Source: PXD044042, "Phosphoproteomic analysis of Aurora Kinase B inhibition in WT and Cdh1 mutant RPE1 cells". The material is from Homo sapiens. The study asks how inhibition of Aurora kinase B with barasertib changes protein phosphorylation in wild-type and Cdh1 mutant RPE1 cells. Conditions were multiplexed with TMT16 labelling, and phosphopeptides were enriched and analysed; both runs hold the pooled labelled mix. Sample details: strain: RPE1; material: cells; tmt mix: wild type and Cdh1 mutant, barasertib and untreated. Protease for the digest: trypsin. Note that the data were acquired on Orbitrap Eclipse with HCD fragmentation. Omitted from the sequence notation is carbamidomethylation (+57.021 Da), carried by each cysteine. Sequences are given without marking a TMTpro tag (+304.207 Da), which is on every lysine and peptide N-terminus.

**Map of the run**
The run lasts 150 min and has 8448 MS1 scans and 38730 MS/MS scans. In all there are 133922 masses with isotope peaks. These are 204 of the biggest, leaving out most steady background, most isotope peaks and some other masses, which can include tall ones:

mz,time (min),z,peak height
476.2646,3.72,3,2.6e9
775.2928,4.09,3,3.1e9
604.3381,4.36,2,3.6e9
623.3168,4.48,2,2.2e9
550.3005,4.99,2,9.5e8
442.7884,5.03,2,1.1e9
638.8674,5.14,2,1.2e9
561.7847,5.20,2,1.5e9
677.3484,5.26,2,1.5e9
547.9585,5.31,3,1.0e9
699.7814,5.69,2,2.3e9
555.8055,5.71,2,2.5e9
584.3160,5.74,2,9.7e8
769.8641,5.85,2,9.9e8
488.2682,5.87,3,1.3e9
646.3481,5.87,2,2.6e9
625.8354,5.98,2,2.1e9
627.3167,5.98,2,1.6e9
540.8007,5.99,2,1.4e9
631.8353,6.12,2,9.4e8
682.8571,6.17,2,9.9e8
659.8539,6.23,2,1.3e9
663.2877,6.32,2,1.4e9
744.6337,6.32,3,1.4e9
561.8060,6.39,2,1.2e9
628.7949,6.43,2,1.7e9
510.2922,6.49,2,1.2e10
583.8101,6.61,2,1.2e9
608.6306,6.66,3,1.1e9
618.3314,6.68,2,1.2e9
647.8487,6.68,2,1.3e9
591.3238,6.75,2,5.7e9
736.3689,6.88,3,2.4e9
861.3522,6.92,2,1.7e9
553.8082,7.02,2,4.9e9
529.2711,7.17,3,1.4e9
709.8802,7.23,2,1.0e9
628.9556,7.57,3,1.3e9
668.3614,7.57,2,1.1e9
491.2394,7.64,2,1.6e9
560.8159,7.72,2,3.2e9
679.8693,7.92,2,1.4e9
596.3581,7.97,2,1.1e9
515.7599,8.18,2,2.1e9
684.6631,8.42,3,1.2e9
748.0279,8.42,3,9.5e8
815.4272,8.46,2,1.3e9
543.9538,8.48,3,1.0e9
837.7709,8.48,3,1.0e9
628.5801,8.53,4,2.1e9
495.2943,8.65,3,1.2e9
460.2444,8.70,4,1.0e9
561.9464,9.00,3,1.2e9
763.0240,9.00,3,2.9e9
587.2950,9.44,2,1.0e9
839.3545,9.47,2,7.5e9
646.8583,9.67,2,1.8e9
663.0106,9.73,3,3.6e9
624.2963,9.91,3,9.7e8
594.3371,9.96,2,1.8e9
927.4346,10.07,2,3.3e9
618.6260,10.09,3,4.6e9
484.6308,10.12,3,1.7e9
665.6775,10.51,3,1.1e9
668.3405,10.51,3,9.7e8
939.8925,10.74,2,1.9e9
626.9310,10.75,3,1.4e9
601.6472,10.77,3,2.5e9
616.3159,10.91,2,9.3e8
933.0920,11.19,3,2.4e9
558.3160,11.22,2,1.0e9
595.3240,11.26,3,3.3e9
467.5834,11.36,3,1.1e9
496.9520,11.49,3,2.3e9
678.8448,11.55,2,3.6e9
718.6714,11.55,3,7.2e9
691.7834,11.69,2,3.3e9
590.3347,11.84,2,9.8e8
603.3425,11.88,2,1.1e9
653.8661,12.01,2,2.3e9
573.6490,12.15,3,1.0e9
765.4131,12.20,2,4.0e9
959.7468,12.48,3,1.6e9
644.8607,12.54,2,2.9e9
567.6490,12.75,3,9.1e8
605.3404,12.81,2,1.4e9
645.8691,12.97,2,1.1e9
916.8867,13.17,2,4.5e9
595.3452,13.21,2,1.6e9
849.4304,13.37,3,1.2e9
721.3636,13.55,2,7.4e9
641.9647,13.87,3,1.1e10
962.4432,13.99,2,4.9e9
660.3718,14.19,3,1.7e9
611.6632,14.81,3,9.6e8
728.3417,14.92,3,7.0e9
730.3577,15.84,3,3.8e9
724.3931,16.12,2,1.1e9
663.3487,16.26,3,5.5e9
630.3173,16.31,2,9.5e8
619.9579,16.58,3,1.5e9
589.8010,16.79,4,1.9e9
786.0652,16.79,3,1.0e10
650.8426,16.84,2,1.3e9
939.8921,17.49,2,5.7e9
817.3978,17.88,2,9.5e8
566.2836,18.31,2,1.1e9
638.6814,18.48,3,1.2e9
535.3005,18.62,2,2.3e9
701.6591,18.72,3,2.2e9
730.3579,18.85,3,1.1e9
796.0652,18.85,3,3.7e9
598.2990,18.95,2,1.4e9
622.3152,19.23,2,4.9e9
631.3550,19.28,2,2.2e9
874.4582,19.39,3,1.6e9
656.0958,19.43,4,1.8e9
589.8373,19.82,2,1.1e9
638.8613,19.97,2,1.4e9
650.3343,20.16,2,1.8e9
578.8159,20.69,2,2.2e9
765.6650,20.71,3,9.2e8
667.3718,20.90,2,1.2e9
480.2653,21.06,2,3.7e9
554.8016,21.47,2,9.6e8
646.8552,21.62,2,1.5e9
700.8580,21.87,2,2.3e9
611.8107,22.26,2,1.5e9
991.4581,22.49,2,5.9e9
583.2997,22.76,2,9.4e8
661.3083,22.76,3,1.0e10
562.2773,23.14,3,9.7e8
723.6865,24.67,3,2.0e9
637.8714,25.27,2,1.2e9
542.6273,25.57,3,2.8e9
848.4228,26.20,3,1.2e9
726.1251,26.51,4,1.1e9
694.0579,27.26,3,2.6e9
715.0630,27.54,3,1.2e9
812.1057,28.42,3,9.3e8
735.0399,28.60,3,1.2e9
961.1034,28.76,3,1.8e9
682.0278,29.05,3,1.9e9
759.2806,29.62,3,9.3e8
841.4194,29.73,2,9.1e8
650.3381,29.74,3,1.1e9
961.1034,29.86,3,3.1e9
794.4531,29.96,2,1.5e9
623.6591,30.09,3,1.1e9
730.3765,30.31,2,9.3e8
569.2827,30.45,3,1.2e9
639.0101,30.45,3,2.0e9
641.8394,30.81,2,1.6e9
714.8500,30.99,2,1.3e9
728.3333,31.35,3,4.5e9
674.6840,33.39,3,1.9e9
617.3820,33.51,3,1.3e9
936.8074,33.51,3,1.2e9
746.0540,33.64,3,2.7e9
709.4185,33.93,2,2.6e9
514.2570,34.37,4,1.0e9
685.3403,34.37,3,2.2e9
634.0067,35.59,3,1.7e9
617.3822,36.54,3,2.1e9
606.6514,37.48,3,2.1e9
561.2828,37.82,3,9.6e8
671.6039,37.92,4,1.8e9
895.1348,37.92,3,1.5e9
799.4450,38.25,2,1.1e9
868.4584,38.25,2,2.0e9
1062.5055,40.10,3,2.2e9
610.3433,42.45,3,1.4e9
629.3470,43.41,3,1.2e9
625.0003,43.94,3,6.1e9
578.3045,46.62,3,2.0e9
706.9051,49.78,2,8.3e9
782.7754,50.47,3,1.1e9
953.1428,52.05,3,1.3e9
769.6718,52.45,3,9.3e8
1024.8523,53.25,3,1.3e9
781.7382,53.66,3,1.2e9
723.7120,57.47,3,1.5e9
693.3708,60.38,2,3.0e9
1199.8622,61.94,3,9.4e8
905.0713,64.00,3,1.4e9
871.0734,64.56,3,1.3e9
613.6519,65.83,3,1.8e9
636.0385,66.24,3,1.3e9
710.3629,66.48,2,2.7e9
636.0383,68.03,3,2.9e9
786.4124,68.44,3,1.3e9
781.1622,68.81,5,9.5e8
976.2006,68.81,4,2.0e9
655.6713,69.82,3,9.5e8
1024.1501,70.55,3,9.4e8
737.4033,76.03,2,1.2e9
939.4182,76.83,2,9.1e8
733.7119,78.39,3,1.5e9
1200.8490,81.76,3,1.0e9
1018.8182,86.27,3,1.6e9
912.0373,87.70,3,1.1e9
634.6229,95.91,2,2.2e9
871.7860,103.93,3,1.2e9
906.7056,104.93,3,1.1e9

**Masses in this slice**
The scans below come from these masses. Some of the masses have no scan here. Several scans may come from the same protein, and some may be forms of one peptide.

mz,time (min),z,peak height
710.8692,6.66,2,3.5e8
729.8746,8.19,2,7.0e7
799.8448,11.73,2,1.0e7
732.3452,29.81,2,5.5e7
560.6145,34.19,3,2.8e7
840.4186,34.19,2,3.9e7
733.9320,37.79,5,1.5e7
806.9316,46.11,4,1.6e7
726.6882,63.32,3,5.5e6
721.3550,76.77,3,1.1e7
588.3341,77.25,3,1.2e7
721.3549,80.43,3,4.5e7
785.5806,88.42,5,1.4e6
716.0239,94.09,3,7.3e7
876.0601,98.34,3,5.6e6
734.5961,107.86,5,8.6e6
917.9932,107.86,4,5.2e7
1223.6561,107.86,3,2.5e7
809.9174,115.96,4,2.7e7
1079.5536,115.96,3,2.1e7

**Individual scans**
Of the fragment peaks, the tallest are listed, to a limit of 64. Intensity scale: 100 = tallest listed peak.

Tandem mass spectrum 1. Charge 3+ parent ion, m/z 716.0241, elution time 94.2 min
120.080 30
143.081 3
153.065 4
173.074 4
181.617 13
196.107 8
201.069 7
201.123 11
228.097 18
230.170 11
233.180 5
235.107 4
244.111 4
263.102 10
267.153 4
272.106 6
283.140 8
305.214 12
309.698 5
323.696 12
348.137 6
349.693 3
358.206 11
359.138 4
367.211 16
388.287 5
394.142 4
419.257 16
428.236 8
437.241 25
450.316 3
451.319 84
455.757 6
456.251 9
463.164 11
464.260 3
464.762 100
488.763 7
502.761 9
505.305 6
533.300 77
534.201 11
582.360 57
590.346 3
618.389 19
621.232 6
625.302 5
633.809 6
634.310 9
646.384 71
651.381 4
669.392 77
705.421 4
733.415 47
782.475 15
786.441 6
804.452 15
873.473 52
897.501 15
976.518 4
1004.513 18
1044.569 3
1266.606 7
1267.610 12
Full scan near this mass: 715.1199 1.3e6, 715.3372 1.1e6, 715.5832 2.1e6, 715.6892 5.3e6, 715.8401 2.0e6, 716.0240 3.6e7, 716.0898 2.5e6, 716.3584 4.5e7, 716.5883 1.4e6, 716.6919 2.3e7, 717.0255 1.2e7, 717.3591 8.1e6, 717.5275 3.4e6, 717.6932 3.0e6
Interpreted peaks:
451.32	y1
582.36	y2
669.39	y3
782.48	y4
897.50	y5
1044.57	y6
419.26	b1
533.30	b2
646.38	b3
733.42	b4
804.45	b5
651.38	y3-H2O
786.44	b5-H2O
873.47	b6-H3PO4
1004.51	b7-H3PO4
1266.61	b9-H3PO4
505.31	a2
618.39	a3
705.42	a4
201.12	LS internal
235.11	FD-CO internal
263.10	FD internal
394.14	MFD internal
120.08	immonium F
305.21	tag ion
Candidate: NNLSAS[Phospho]MFDLSMK
Estimated confidence: 0.99
Protein: Rab11 family-interacting protein 5 (RAB11FIP5, Q9BXF6)

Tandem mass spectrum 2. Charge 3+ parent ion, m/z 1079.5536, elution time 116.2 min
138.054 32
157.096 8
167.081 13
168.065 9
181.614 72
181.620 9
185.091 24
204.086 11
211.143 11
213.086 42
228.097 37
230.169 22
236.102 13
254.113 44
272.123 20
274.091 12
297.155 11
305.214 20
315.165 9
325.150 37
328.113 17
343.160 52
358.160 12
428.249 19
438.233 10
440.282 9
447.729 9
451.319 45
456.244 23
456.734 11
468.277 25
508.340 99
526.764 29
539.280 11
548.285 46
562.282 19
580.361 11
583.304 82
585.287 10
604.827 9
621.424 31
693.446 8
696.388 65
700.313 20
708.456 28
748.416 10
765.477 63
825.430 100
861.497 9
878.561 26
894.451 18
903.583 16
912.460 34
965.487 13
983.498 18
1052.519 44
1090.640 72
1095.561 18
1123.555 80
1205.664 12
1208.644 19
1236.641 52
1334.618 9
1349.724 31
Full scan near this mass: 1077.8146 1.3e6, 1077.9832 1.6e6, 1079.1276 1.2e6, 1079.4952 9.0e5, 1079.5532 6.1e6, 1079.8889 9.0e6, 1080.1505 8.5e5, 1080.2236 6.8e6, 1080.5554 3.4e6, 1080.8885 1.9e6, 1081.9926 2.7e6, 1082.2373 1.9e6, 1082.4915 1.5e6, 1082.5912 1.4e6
Interpreted peaks:
451.32	y1
508.34	y2
621.42	y3
708.46	y4
765.48	y5
878.56	y6
1090.64	y8
1205.66	y9
468.28	b1
583.30	b2
696.39	b3
825.43	b4
912.46	b5
983.50	b6
1334.62	b9
894.45	b5-H2O
965.49	b6-H2O
1052.52	b7-H3PO4
1123.56	b8-H3PO4
1236.64	b9-H3PO4
1349.72	b10-H3PO4
440.28	a1
157.10	PS-CO internal
167.08	PS-H2O internal
185.09	PS internal
211.14	LP internal
213.09	DP internal
254.11	PSS-H2O internal
272.12	PSS internal
315.17	GSLG internal
328.11	DPD internal
343.16	PSSA internal
358.16	DLE internal
456.24	PSSAI internal
585.29	PSSAIE internal
305.21	tag ion
Candidate: YDLESAS[Phospho]AILPSSAIEDPDLGSLGK
Estimated confidence: 0.99
Protein: Rab11 family-interacting protein 5 (RAB11FIP5, Q9BXF6)

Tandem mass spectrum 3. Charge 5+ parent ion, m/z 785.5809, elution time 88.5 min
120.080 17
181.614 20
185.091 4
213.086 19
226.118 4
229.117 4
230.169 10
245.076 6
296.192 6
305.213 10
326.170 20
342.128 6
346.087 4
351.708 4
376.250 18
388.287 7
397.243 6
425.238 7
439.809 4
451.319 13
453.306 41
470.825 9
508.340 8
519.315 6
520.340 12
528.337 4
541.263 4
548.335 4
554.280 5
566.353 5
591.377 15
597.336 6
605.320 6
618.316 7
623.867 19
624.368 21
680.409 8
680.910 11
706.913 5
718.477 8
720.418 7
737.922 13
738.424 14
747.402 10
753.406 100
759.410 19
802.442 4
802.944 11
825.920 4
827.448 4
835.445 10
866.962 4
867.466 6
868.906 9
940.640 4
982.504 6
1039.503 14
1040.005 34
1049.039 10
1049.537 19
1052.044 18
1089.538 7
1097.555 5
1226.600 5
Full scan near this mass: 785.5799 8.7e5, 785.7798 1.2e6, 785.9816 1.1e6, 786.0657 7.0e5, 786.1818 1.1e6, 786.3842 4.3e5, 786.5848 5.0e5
Interpreted peaks:
451.32	y1
618.32	y2
376.25	b1
453.31	b3^2+
566.35	b5^2+
623.87	b6^2+
680.41	b7^2+
737.92	b8^2+
802.44	b9^2+
866.96	b10^2+
1039.50	b13^2+
520.34	y2-H3PO4
591.38	y3-H3PO4
296.19	y3-H3PO4^2+
720.42	y4-H3PO4
835.45	y5-H3PO4
982.50	y6-H3PO4
326.17	PDL internal
342.13	PED internal
346.09	DDD internal
425.24	VPDL internal
554.28	PDLVE internal
120.08	immonium F
305.21	tag ion
624.37	b6^2+ M+1
680.91	b7^2+ M+1
738.42	b8^2+ M+1
867.47	b10^2+ M+1
Candidate: APKPEDIDEEDDDVPDLVENFDEAS[Phospho]K
Estimated confidence: 0.99
Protein: Transcription factor BTF3 homolog 4 (BTF3L4, Q96K17)

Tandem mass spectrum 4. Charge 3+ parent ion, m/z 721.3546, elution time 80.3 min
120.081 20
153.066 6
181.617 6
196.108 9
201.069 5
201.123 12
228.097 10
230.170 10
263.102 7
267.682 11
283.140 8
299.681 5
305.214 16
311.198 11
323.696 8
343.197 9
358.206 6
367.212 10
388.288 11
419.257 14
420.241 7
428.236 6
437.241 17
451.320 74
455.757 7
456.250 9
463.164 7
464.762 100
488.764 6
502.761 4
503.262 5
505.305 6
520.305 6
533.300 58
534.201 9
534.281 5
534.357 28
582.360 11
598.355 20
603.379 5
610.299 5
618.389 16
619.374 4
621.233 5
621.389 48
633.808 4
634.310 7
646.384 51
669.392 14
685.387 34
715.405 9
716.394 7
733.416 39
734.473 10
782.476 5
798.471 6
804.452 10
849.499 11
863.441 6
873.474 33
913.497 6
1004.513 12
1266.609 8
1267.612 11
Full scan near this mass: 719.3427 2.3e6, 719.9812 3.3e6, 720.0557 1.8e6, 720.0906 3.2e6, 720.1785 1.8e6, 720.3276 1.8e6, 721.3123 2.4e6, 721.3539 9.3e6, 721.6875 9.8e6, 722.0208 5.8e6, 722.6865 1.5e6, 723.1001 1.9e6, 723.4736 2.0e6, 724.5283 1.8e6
Compared with scan 1, this peptide measures about 15.99 Da heavier. Recurring here: scan 1's b1, b2, b3, b4, b5 and y1. Moved by the same mass: that scan's y2 to 598.36, y3 to 685.39, y4 to 798.47, y5 to 913.50.
Interpreted peaks:
451.32	y1
598.36	y2
299.68	y2^2+
685.39	y3
343.20	y3^2+
798.47	y4
913.50	y5
419.26	b1
533.30	b2
646.38	b3
733.42	b4
804.45	b5
534.36	y2-CH4SO
267.68	y2-CH4SO^2+
621.39	y3-CH4SO
311.20	y3-CH4SO^2+
734.47	y4-CH4SO
849.50	y5-CH4SO
715.41	b4-H2O
716.39	b4-NH3
873.47	b6-H3PO4
1004.51	b7-H3PO4
1266.61	b9-H3PO4
505.31	a2
618.39	a3
201.12	LS internal
263.10	FD internal
120.08	immonium F
305.21	tag ion
1267.61	b9-H3PO4 M+1
Candidate: NNLSAS[Phospho]MFDLSM[Oxidation]K
Estimated confidence: 0.99
Protein: Rab11 family-interacting protein 5 (RAB11FIP5, Q9BXF6)

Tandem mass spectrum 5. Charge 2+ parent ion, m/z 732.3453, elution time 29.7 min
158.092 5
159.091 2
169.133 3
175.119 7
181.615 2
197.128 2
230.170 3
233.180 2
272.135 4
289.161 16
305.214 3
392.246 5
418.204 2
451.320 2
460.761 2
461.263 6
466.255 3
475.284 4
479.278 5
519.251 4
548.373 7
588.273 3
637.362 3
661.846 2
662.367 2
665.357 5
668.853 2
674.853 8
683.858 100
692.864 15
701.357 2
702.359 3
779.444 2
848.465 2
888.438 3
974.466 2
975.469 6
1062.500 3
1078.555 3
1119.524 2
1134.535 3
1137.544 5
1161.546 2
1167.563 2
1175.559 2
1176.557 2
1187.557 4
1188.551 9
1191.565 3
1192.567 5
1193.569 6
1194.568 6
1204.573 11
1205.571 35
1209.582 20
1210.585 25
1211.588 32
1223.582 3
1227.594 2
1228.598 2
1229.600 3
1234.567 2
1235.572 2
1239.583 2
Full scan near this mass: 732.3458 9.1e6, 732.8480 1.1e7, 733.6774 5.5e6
Interpreted peaks:
175.12	y1
289.16	y3
418.20	y4
519.25	y5
392.25	b1
479.28	b2
665.36	b3
158.09	y1-NH3
272.14	y3-NH3
588.27	y6-H3PO4
701.36	y7-H3PO4
974.47	y9-H3PO4
461.26	b2-H2O
637.36	a3
159.09	immonium W
305.21	tag ion
Candidate: SSWLS[Phospho]TEGGR
Estimated confidence: 0.98
Protein: Rab11 family-interacting protein 5 (RAB11FIP5, Q9BXF6)

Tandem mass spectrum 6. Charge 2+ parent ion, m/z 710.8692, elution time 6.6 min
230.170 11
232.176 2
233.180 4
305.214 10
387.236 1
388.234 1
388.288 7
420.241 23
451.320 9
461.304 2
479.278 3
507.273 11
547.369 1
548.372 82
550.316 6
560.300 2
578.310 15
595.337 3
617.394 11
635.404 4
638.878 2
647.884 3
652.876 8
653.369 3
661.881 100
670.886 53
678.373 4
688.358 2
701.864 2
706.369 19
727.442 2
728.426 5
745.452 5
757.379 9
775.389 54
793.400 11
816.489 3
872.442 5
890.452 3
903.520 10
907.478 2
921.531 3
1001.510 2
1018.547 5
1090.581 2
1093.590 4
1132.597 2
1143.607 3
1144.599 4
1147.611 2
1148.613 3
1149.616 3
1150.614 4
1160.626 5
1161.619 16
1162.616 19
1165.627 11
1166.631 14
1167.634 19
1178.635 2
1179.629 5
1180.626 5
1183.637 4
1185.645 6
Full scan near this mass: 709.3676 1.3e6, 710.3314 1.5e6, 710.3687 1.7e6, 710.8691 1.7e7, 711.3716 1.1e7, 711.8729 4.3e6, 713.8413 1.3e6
Interpreted peaks:
451.32	y1
548.37	y2
420.24	b1
507.27	b2
578.31	b3
706.37	b4
617.39	y3-H3PO4
745.45	y4-H3PO4
816.49	y5-H3PO4
903.52	y6-H3PO4
560.30	b3-H2O
688.36	b4-H2O
775.39	b5-H3PO4
872.44	b6-H3PO4
479.28	a2
550.32	a3
678.37	a4
661.88	prec-H3PO4^2+
701.86	prec-H2O^2+
305.21	tag ion
Candidate: DSAQS[Phospho]PK
Estimated confidence: 0.99
Protein: Rab11 family-interacting protein 5 (RAB11FIP5, Q9BXF6)

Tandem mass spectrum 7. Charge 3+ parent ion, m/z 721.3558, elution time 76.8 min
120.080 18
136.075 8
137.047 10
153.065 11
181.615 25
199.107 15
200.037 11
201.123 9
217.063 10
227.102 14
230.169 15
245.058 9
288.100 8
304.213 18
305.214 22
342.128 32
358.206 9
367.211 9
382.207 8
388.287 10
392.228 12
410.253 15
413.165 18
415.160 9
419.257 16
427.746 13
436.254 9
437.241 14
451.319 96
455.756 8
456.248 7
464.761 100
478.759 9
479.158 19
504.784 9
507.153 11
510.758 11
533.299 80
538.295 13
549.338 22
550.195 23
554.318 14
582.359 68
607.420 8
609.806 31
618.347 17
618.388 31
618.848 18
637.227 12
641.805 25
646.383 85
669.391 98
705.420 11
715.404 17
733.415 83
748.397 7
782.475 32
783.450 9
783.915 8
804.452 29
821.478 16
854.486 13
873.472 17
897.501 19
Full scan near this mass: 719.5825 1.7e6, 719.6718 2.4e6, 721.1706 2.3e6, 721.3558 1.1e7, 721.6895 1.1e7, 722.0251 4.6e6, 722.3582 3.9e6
Same precursor as scan 4, but 3 min earlier. A modification may sit on another residue here, which would move the fragments between the two sites. Shared peaks include scan 4's b1, b2, b3, b4, b5 and y1.
Interpreted peaks:
451.32	y1
582.36	y2
669.39	y3
782.48	y4
897.50	y5
419.26	b1
533.30	b2
646.38	b3
733.42	b4
804.45	b5
715.40	b4-H2O
873.47	b6-H3PO4
618.39	a3
705.42	a4
201.12	LS internal
120.08	immonium F
305.21	tag ion
Candidate: NNLSAS[Phospho]M[Oxidation]FDLSMK
Estimated confidence: 0.99
Protein: Rab11 family-interacting protein 5 (RAB11FIP5, Q9BXF6)

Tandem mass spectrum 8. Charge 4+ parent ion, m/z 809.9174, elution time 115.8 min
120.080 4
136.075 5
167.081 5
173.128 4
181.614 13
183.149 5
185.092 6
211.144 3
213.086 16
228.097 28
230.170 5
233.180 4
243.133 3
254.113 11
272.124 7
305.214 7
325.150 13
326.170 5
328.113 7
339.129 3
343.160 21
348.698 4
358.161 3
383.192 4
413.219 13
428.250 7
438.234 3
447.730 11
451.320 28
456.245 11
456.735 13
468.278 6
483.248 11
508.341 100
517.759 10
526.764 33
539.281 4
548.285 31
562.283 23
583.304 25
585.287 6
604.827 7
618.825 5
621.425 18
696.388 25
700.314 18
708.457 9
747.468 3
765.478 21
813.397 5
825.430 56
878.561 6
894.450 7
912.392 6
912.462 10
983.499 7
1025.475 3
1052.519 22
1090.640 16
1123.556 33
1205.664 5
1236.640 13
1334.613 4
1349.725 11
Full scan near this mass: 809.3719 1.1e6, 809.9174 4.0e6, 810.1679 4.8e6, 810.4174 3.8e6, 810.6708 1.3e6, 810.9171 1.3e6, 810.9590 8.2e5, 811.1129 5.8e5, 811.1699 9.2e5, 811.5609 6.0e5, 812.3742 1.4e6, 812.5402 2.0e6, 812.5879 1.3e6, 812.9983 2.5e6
The same neutral mass as scan 2, at another charge and at about the same time. Recurring here: that scan's y1, y2, y3, y4, y5, y6, y8 and y9.
Interpreted peaks:
451.32	y1
508.34	y2
621.43	y3
708.46	y4
765.48	y5
878.56	y6
1090.64	y8
1205.66	y9
468.28	b1
583.30	b2
696.39	b3
825.43	b4
912.46	b5
983.50	b6
1334.61	b9
747.47	y5-H2O
894.45	b5-H2O
1052.52	b7-H3PO4
1123.56	b8-H3PO4
1236.64	b9-H3PO4
1349.73	b10-H3PO4
167.08	PS-H2O internal
183.15	LP-CO internal
185.09	PS internal
211.14	LP internal
213.09	DP internal
243.13	LE internal
254.11	PSS-H2O internal
272.12	PSS internal
326.17	PDL internal
328.11	DPD internal
343.16	PSSA internal
358.16	DLE internal
383.19	PDLG internal
456.25	PSSAI internal
585.29	PSSAIE internal
136.08	immonium Y
305.21	tag ion
Candidate: YDLESAS[Phospho]AILPSSAIEDPDLGSLGK
Estimated confidence: 0.98
Protein: Rab11 family-interacting protein 5 (RAB11FIP5, Q9BXF6)

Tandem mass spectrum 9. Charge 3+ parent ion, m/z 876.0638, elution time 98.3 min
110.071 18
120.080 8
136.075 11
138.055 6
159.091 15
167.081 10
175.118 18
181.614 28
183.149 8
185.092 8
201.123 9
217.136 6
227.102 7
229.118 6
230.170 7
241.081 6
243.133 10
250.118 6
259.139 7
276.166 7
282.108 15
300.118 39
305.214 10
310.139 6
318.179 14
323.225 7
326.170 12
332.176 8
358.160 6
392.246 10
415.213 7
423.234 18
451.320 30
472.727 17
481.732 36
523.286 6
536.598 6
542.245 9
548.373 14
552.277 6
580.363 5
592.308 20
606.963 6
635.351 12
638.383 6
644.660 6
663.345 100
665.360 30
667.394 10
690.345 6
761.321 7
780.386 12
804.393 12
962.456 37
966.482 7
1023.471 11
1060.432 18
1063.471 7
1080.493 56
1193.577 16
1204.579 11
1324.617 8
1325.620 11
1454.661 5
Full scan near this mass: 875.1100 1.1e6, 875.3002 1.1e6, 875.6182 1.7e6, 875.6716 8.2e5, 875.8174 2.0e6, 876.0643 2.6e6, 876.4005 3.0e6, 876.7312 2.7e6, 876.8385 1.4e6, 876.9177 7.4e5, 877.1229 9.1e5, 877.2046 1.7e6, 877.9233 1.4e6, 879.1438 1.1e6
Interpreted peaks:
175.12	y1
276.17	y2
423.23	y3
552.28	y4
665.36	y5
780.39	y6
1023.47	y8
1080.49	y9
1193.58	y10
1324.62	y11
392.25	b1
523.29	b2
761.32	b4
1060.43	b7
259.14	y2-NH3
1063.47	y9-NH3
592.31	b3-H3PO4
663.35	b4-H3PO4
962.46	b7-H3PO4
1204.58	b9-H3PO4
167.08	PS-H2O internal
185.09	PS internal
201.12	DL-CO internal
229.12	DL internal
243.13	LE internal
282.11	PSD-H2O internal
300.12	PSD internal
358.16	DLE internal
542.25	PSDLE internal
120.08	immonium F
305.21	tag ion
1325.62	y11 M+1
Candidate: SMS[Phospho]APSDLEMIGNEDLEFTR
Estimated confidence: 0.99
Protein: Probable E3 ubiquitin-protein ligase HECTD4 (HECTD4, Q9Y4D8)

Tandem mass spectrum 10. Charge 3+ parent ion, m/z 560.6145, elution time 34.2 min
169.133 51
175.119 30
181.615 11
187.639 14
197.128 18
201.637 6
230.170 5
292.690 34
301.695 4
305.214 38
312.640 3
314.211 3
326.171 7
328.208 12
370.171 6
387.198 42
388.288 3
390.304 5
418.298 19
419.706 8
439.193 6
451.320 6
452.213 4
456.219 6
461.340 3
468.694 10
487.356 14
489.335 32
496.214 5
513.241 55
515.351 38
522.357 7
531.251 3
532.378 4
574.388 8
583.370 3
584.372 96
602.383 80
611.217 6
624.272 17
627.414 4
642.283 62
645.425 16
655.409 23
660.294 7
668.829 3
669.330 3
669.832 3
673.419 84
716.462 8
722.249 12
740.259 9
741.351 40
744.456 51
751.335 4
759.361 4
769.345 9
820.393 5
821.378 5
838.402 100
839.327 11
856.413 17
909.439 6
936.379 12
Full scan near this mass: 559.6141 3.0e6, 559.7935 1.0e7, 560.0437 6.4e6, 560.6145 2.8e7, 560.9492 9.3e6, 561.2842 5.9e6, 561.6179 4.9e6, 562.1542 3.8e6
Interpreted peaks:
175.12	y1
387.20	y3
611.22	y5
740.26	y6
839.33	y7
936.38	y8
468.69	y8^2+
515.35	b2
602.38	b3
673.42	b4
744.46	b5
370.17	y3-NH3
456.22	y4-H3PO4
513.24	y5-H3PO4
642.28	y6-H3PO4
722.25	y6-H2O
741.35	y7-H3PO4
838.40	y8-H3PO4
419.71	y8-H3PO4^2+
909.44	y9-H3PO4
584.37	b3-H2O
655.41	b4-H2O
487.36	a2
574.39	a3
645.43	a4
716.46	a5
169.13	PV-CO internal
197.13	PV internal
326.17	PVE internal
305.21	tag ion
Candidate: PLSAAPVEGS[Phospho]PDR
Estimated confidence: 0.98
Protein: Rab11 family-interacting protein 5 (RAB11FIP5, Q9BXF6)

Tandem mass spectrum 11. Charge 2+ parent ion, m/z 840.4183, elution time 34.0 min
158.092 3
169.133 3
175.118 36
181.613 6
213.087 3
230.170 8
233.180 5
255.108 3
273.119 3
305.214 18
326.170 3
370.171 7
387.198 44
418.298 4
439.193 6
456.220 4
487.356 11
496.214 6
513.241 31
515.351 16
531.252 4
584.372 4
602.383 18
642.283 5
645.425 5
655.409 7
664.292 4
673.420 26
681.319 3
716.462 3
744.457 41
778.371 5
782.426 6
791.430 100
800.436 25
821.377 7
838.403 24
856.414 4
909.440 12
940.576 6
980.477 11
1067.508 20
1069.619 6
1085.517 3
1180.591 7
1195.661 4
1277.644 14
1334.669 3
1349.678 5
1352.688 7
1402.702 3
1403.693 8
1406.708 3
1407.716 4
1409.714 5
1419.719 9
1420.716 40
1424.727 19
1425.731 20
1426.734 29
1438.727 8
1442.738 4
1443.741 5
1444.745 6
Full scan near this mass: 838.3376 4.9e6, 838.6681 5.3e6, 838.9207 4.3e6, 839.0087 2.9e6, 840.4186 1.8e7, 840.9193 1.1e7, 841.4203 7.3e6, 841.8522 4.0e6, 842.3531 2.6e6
The same neutral mass as scan 10, in a different charge state and at about the same time. The peaks in common include that scan's b2, b3, b4, b5, y1 and y3.
Interpreted peaks:
175.12	y1
387.20	y3
515.35	b2
602.38	b3
673.42	b4
744.46	b5
940.58	b7
1069.62	b8
158.09	y1-NH3
273.12	y2-NH3
370.17	y3-NH3
456.22	y4-H3PO4
513.24	y5-H3PO4
642.28	y6-H3PO4
838.40	y8-H3PO4
909.44	y9-H3PO4
980.48	y10-H3PO4
1067.51	y11-H3PO4
1180.59	y12-H3PO4
584.37	b3-H2O
655.41	b4-H2O
1195.66	b10-H3PO4
487.36	a2
645.43	a4
716.46	a5
791.43	prec-H3PO4^2+
213.09	PD internal
326.17	PVE internal
305.21	tag ion
Candidate: PLSAAPVEGS[Phospho]PDR
Estimated confidence: 0.99
Protein: Rab11 family-interacting protein 5 (RAB11FIP5, Q9BXF6)

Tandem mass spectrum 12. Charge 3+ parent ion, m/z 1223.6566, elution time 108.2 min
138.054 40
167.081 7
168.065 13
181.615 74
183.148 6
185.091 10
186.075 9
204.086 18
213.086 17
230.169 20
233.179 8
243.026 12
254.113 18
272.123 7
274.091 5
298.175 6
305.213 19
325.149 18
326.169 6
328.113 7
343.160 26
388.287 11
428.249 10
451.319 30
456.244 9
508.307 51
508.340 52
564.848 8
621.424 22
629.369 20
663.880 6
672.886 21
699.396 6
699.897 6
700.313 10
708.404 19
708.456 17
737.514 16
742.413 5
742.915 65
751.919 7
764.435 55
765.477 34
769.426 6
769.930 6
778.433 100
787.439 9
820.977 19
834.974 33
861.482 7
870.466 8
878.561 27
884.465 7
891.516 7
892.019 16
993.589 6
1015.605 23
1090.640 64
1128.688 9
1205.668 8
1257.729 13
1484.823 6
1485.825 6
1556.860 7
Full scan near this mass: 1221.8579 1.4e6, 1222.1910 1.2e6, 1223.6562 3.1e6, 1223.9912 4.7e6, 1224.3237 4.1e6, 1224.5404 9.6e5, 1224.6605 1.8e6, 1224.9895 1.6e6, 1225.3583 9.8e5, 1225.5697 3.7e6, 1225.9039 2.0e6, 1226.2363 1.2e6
Against scan 8, the neutral mass is about 432.31 Da heavier. The peaks in common include that scan's y1, y2, y3, y4, y5, y6, y8 and y9. Shifted by that mass: that scan's b2 to 1015.61 (b3 here), b3 to 1128.69 (b4 here), b4 to 1257.73 (b5 here).
Interpreted peaks:
451.32	y1
508.34	y2
621.42	y3
708.46	y4
765.48	y5
878.56	y6
993.59	y7
1090.64	y8
1205.67	y9
737.51	b1
1015.61	b3
508.31	b3^2+
1128.69	b4
564.85	b4^2+
1257.73	b5
629.37	b5^2+
672.89	b6^2+
708.40	b7^2+
663.88	b6-H2O^2+
699.40	b7-H2O^2+
1484.82	b8-H3PO4
742.92	b8-H3PO4^2+
778.43	b9-H3PO4^2+
834.97	b10-H3PO4^2+
891.52	b11-H3PO4^2+
167.08	PS-H2O internal
185.09	PS internal
213.09	DP internal
254.11	PSS-H2O internal
272.12	PSS internal
298.18	LPS internal
326.17	PDL internal
328.11	DPD internal
343.16	PSSA internal
456.24	PSSAI internal
305.21	tag ion
699.90	b7-H2O^2+ M+1
1485.83	b8-H3PO4 M+1
Candidate: KYDLESAS[Phospho]AILPSSAIEDPDLGSLGK
Estimated confidence: 0.85
Not ruled out: KYDLES[Phospho]ASAILPSSAIEDPDLGSLGK 0.15
Localization is not certain.
Protein: Rab11 family-interacting protein 5 (RAB11FIP5, Q9BXF6)

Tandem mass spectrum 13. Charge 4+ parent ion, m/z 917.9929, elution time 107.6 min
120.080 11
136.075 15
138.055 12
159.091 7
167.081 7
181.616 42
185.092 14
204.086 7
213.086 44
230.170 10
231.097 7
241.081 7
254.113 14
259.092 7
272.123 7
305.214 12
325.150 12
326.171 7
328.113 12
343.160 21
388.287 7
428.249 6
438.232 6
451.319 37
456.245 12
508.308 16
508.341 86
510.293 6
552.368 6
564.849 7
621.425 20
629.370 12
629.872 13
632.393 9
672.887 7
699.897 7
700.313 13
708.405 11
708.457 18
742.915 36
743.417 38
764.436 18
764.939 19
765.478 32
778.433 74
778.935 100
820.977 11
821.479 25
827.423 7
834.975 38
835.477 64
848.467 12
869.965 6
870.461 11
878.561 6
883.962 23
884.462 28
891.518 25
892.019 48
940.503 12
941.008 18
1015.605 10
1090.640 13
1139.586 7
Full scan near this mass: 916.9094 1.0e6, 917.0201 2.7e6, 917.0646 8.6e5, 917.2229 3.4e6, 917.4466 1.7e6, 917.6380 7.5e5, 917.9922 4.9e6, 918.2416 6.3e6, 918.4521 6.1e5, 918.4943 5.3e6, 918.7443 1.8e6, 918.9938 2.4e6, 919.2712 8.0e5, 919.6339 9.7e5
The same neutral mass as scan 12, in a different charge state. Recurring here: scan 12's b7^2+, y1, y2, y3, y4, y5, y6 and y8.
Interpreted peaks:
451.32	y1
508.34	y2
621.43	y3
708.46	y4
765.48	y5
878.56	y6
1090.64	y8
1015.61	b3
508.31	b3^2+
564.85	b4^2+
629.37	b5^2+
672.89	b6^2+
708.41	b7^2+
827.42	b9^2+
883.96	b10^2+
940.50	b11^2+
699.90	b7-NH3^2+
742.92	b8-H3PO4^2+
778.43	b9-H3PO4^2+
834.98	b10-H3PO4^2+
891.52	b11-H3PO4^2+
167.08	PS-H2O internal
185.09	PS internal
213.09	DP internal
254.11	PSS-H2O internal
272.12	PSS internal
326.17	PDL internal
328.11	DPD internal
343.16	PSSA internal
456.25	PSSAI internal
136.08	immonium Y
305.21	tag ion
629.87	b5^2+ M+1
743.42	b8-H3PO4^2+ M+1
778.94	b9-H3PO4^2+ M+1
835.48	b10-H3PO4^2+ M+1
884.46	b10^2+ M+1
892.02	b11-H3PO4^2+ M+1
941.01	b11^2+ M+1
Candidate: KYDLESAS[Phospho]AILPSSAIEDPDLGSLGK
Estimated confidence: 0.95
Protein: Rab11 family-interacting protein 5 (RAB11FIP5, Q9BXF6)

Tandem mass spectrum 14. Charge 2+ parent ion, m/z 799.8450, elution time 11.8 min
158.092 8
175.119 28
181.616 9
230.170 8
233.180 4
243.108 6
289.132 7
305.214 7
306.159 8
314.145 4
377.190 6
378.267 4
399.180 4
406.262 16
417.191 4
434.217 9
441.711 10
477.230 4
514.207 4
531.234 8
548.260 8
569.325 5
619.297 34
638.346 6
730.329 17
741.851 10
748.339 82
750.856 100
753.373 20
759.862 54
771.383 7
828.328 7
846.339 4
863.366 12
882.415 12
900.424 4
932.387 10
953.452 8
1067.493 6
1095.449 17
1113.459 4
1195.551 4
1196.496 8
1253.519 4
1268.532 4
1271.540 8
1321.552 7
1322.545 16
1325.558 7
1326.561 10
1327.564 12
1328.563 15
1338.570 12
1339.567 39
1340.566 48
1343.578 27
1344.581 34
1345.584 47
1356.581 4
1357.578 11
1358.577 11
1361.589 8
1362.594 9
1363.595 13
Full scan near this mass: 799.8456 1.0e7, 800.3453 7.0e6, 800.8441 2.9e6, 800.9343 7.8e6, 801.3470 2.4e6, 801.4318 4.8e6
Interpreted peaks:
175.12	y1
306.16	y2
434.22	y3
548.26	y4
619.30	y5
748.34	y6
863.37	y7
406.26	b1
569.33	b2
158.09	y1-NH3
289.13	y2-NH3
417.19	y3-NH3
531.23	y4-NH3
730.33	y6-H2O
846.34	y7-NH3
932.39	y8-H3PO4
1095.45	y9-H3PO4
638.35	b3-H3PO4
753.37	b4-H3PO4
882.42	b5-H3PO4
953.45	b6-H3PO4
1067.49	b7-H3PO4
1195.55	b8-H3PO4
378.27	a1
750.86	prec-H3PO4^2+
243.11	NQ internal
314.15	ANQ internal
305.21	tag ion
Candidate: TYS[Phospho]DEANQMR
Estimated confidence: 0.99
Protein: Rab11 family-interacting protein 5 (RAB11FIP5, Q9BXF6)

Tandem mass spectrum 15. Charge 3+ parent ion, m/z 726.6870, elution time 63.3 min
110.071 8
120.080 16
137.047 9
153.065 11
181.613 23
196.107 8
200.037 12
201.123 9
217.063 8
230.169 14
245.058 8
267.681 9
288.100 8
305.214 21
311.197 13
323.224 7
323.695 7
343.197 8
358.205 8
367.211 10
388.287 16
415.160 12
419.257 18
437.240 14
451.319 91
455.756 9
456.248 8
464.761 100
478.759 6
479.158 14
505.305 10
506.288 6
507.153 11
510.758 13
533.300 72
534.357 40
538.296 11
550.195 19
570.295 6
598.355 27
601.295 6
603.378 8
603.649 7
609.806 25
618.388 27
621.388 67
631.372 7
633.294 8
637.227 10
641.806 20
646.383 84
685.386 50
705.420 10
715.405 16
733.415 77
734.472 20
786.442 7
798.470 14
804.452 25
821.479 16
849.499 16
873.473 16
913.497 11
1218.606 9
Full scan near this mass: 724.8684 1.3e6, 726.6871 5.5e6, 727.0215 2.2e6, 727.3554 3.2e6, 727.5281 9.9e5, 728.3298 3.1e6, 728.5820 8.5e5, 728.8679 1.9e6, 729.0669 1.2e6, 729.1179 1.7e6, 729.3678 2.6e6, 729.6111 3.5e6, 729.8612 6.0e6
Relative to scan 7, the neutral mass is about 15.99 Da heavier. Shared peaks include that scan's b1, b2, b3, b4, b5 and y1. Shifted by that mass: that scan's y2 to 598.36, y3 to 685.39, y4 to 798.47, y5 to 913.50.
Interpreted peaks:
451.32	y1
598.36	y2
685.39	y3
343.20	y3^2+
798.47	y4
913.50	y5
419.26	b1
533.30	b2
646.38	b3
733.42	b4
804.45	b5
534.36	y2-CH4SO
621.39	y3-CH4SO
311.20	y3-CH4SO^2+
734.47	y4-CH4SO
849.50	y5-CH4SO
715.41	b4-H2O
786.44	b5-H2O
873.47	b6-H3PO4
505.31	a2
618.39	a3
705.42	a4
201.12	LS internal
120.08	immonium F
305.21	tag ion
Candidate: NNLSAS[Phospho]M[Oxidation]FDLSM[Oxidation]K
Estimated confidence: 0.99
Protein: Rab11 family-interacting protein 5 (RAB11FIP5, Q9BXF6)

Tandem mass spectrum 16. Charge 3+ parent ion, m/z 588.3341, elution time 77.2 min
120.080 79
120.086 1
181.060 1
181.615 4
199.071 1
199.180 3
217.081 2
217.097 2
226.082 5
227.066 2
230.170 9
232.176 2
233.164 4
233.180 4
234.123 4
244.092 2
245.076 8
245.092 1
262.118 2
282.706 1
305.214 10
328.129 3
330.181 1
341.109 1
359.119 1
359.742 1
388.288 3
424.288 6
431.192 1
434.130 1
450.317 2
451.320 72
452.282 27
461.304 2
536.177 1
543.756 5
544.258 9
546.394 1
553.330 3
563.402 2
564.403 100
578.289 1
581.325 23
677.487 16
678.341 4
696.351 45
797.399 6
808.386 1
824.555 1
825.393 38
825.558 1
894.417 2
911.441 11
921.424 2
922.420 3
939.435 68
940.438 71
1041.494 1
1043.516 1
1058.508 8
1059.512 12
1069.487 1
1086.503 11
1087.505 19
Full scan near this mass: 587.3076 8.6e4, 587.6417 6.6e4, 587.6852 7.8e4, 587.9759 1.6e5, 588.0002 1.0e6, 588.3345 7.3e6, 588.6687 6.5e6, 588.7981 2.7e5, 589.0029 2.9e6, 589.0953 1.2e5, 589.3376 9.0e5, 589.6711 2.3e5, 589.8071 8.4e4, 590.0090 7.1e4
Interpreted peaks:
451.32	y1
564.40	y2
282.71	y2^2+
677.49	y3
824.56	y4
452.28	b1
581.33	b2
696.35	b3
825.39	b4
939.44	b5
1086.50	b6
546.39	y2-H2O
678.34	b3-H2O
921.42	b5-H2O
1069.49	b6-NH3
424.29	a1
553.33	a2
797.40	a4
911.44	a5
1058.51	a6
217.08	ED-CO internal
226.08	EN-H2O internal
227.07	ED-H2O internal
234.12	NF-CO internal
244.09	EN internal
245.08	ED internal
262.12	NF internal
341.11	DEN-H2O internal
359.12	DEN internal
120.08	immonium F
305.21	tag ion
940.44	b5 M+1
Candidate: FEDENFILK
Estimated confidence: 0.99
Protein: Peptidyl-prolyl cis-trans isomerase A (PPIA, P62937)

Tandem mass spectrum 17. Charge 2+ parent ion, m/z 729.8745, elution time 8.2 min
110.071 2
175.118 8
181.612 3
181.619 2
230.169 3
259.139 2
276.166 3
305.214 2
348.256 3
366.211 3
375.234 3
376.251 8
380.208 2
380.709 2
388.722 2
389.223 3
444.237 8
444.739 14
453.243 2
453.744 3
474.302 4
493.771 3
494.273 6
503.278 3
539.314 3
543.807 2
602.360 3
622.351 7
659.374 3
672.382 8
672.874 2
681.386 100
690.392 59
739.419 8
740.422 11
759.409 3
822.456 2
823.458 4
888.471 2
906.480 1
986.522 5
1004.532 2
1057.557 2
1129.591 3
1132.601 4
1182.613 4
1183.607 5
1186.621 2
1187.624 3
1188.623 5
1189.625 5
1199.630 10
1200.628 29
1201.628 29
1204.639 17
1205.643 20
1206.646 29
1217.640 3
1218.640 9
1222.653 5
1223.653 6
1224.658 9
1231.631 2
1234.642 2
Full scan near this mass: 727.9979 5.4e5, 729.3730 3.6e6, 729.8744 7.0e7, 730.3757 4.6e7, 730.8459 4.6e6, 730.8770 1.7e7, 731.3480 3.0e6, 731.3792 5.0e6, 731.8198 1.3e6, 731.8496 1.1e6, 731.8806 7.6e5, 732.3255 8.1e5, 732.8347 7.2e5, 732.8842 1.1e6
Interpreted peaks:
175.12	y1
276.17	y2
375.23	y3
474.30	y4
602.36	y5
739.42	y6
376.25	b1
539.31	b2
259.14	y2-NH3
822.46	y7-H3PO4
622.35	b3-H3PO4
759.41	b4-H3PO4
380.21	b4-H3PO4^2+
444.24	b5-H3PO4^2+
493.77	b6-H3PO4^2+
348.26	a1
110.07	immonium H
305.21	tag ion
Candidate: AYT[Phospho]HQVVTR
Estimated confidence: 0.90
Protein: Cyclin-dependent kinase 7 (CDK7, P50613)

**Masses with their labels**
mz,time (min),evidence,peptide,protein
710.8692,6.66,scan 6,DSAQS[Phospho]PK,RAB11FIP5
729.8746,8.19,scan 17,AYT[Phospho]HQVVTR,CDK7
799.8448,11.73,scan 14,TYS[Phospho]DEANQMR,RAB11FIP5
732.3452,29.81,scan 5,SSWLS[Phospho]TEGGR,RAB11FIP5
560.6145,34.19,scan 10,PLSAAPVEGS[Phospho]PDR,RAB11FIP5
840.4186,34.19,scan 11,PLSAAPVEGS[Phospho]PDR,RAB11FIP5
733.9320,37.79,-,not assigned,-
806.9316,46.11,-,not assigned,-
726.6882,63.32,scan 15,NNLSAS[Phospho]M[Oxidation]FDLSM[Oxidation]K,RAB11FIP5
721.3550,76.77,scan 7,NNLSAS[Phospho]M[Oxidation]FDLSMK,RAB11FIP5
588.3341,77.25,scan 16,FEDENFILK,PPIA
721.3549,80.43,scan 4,NNLSAS[Phospho]MFDLSM[Oxidation]K,RAB11FIP5
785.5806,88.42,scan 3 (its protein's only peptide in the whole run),APKPEDIDEEDDDVPDLVENFDEAS[Phospho]K,BTF3L4 (rests on one peptide)
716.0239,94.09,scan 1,NNLSAS[Phospho]MFDLSMK,RAB11FIP5
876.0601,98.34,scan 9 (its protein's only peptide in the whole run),SMS[Phospho]APSDLEMIGNEDLEFTR,HECTD4 (rests on one peptide)
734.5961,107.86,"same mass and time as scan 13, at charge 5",KYDLESAS[Phospho]AILPSSAIEDPDLGSLGK,RAB11FIP5
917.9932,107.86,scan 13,KYDLESAS[Phospho]AILPSSAIEDPDLGSLGK,RAB11FIP5
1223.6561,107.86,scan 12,KYDLESAS[Phospho]AILPSSAIEDPDLGSLGK (site uncertain),RAB11FIP5
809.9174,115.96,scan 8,YDLESAS[Phospho]AILPSSAIEDPDLGSLGK,RAB11FIP5
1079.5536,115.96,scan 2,YDLESAS[Phospho]AILPSSAIEDPDLGSLGK,RAB11FIP5

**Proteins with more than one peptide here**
- Scans 1, 2, 4, 5, 6, 7, 8, 10, 11, 12, 13, 14 and 15: 7 peptides of Rab11 family-interacting protein 5 (RAB11FIP5, Q9BXF6). These scans cover residues 171-183, 202-227, 282-298, 305-314 and 529-541 of its 653 residues.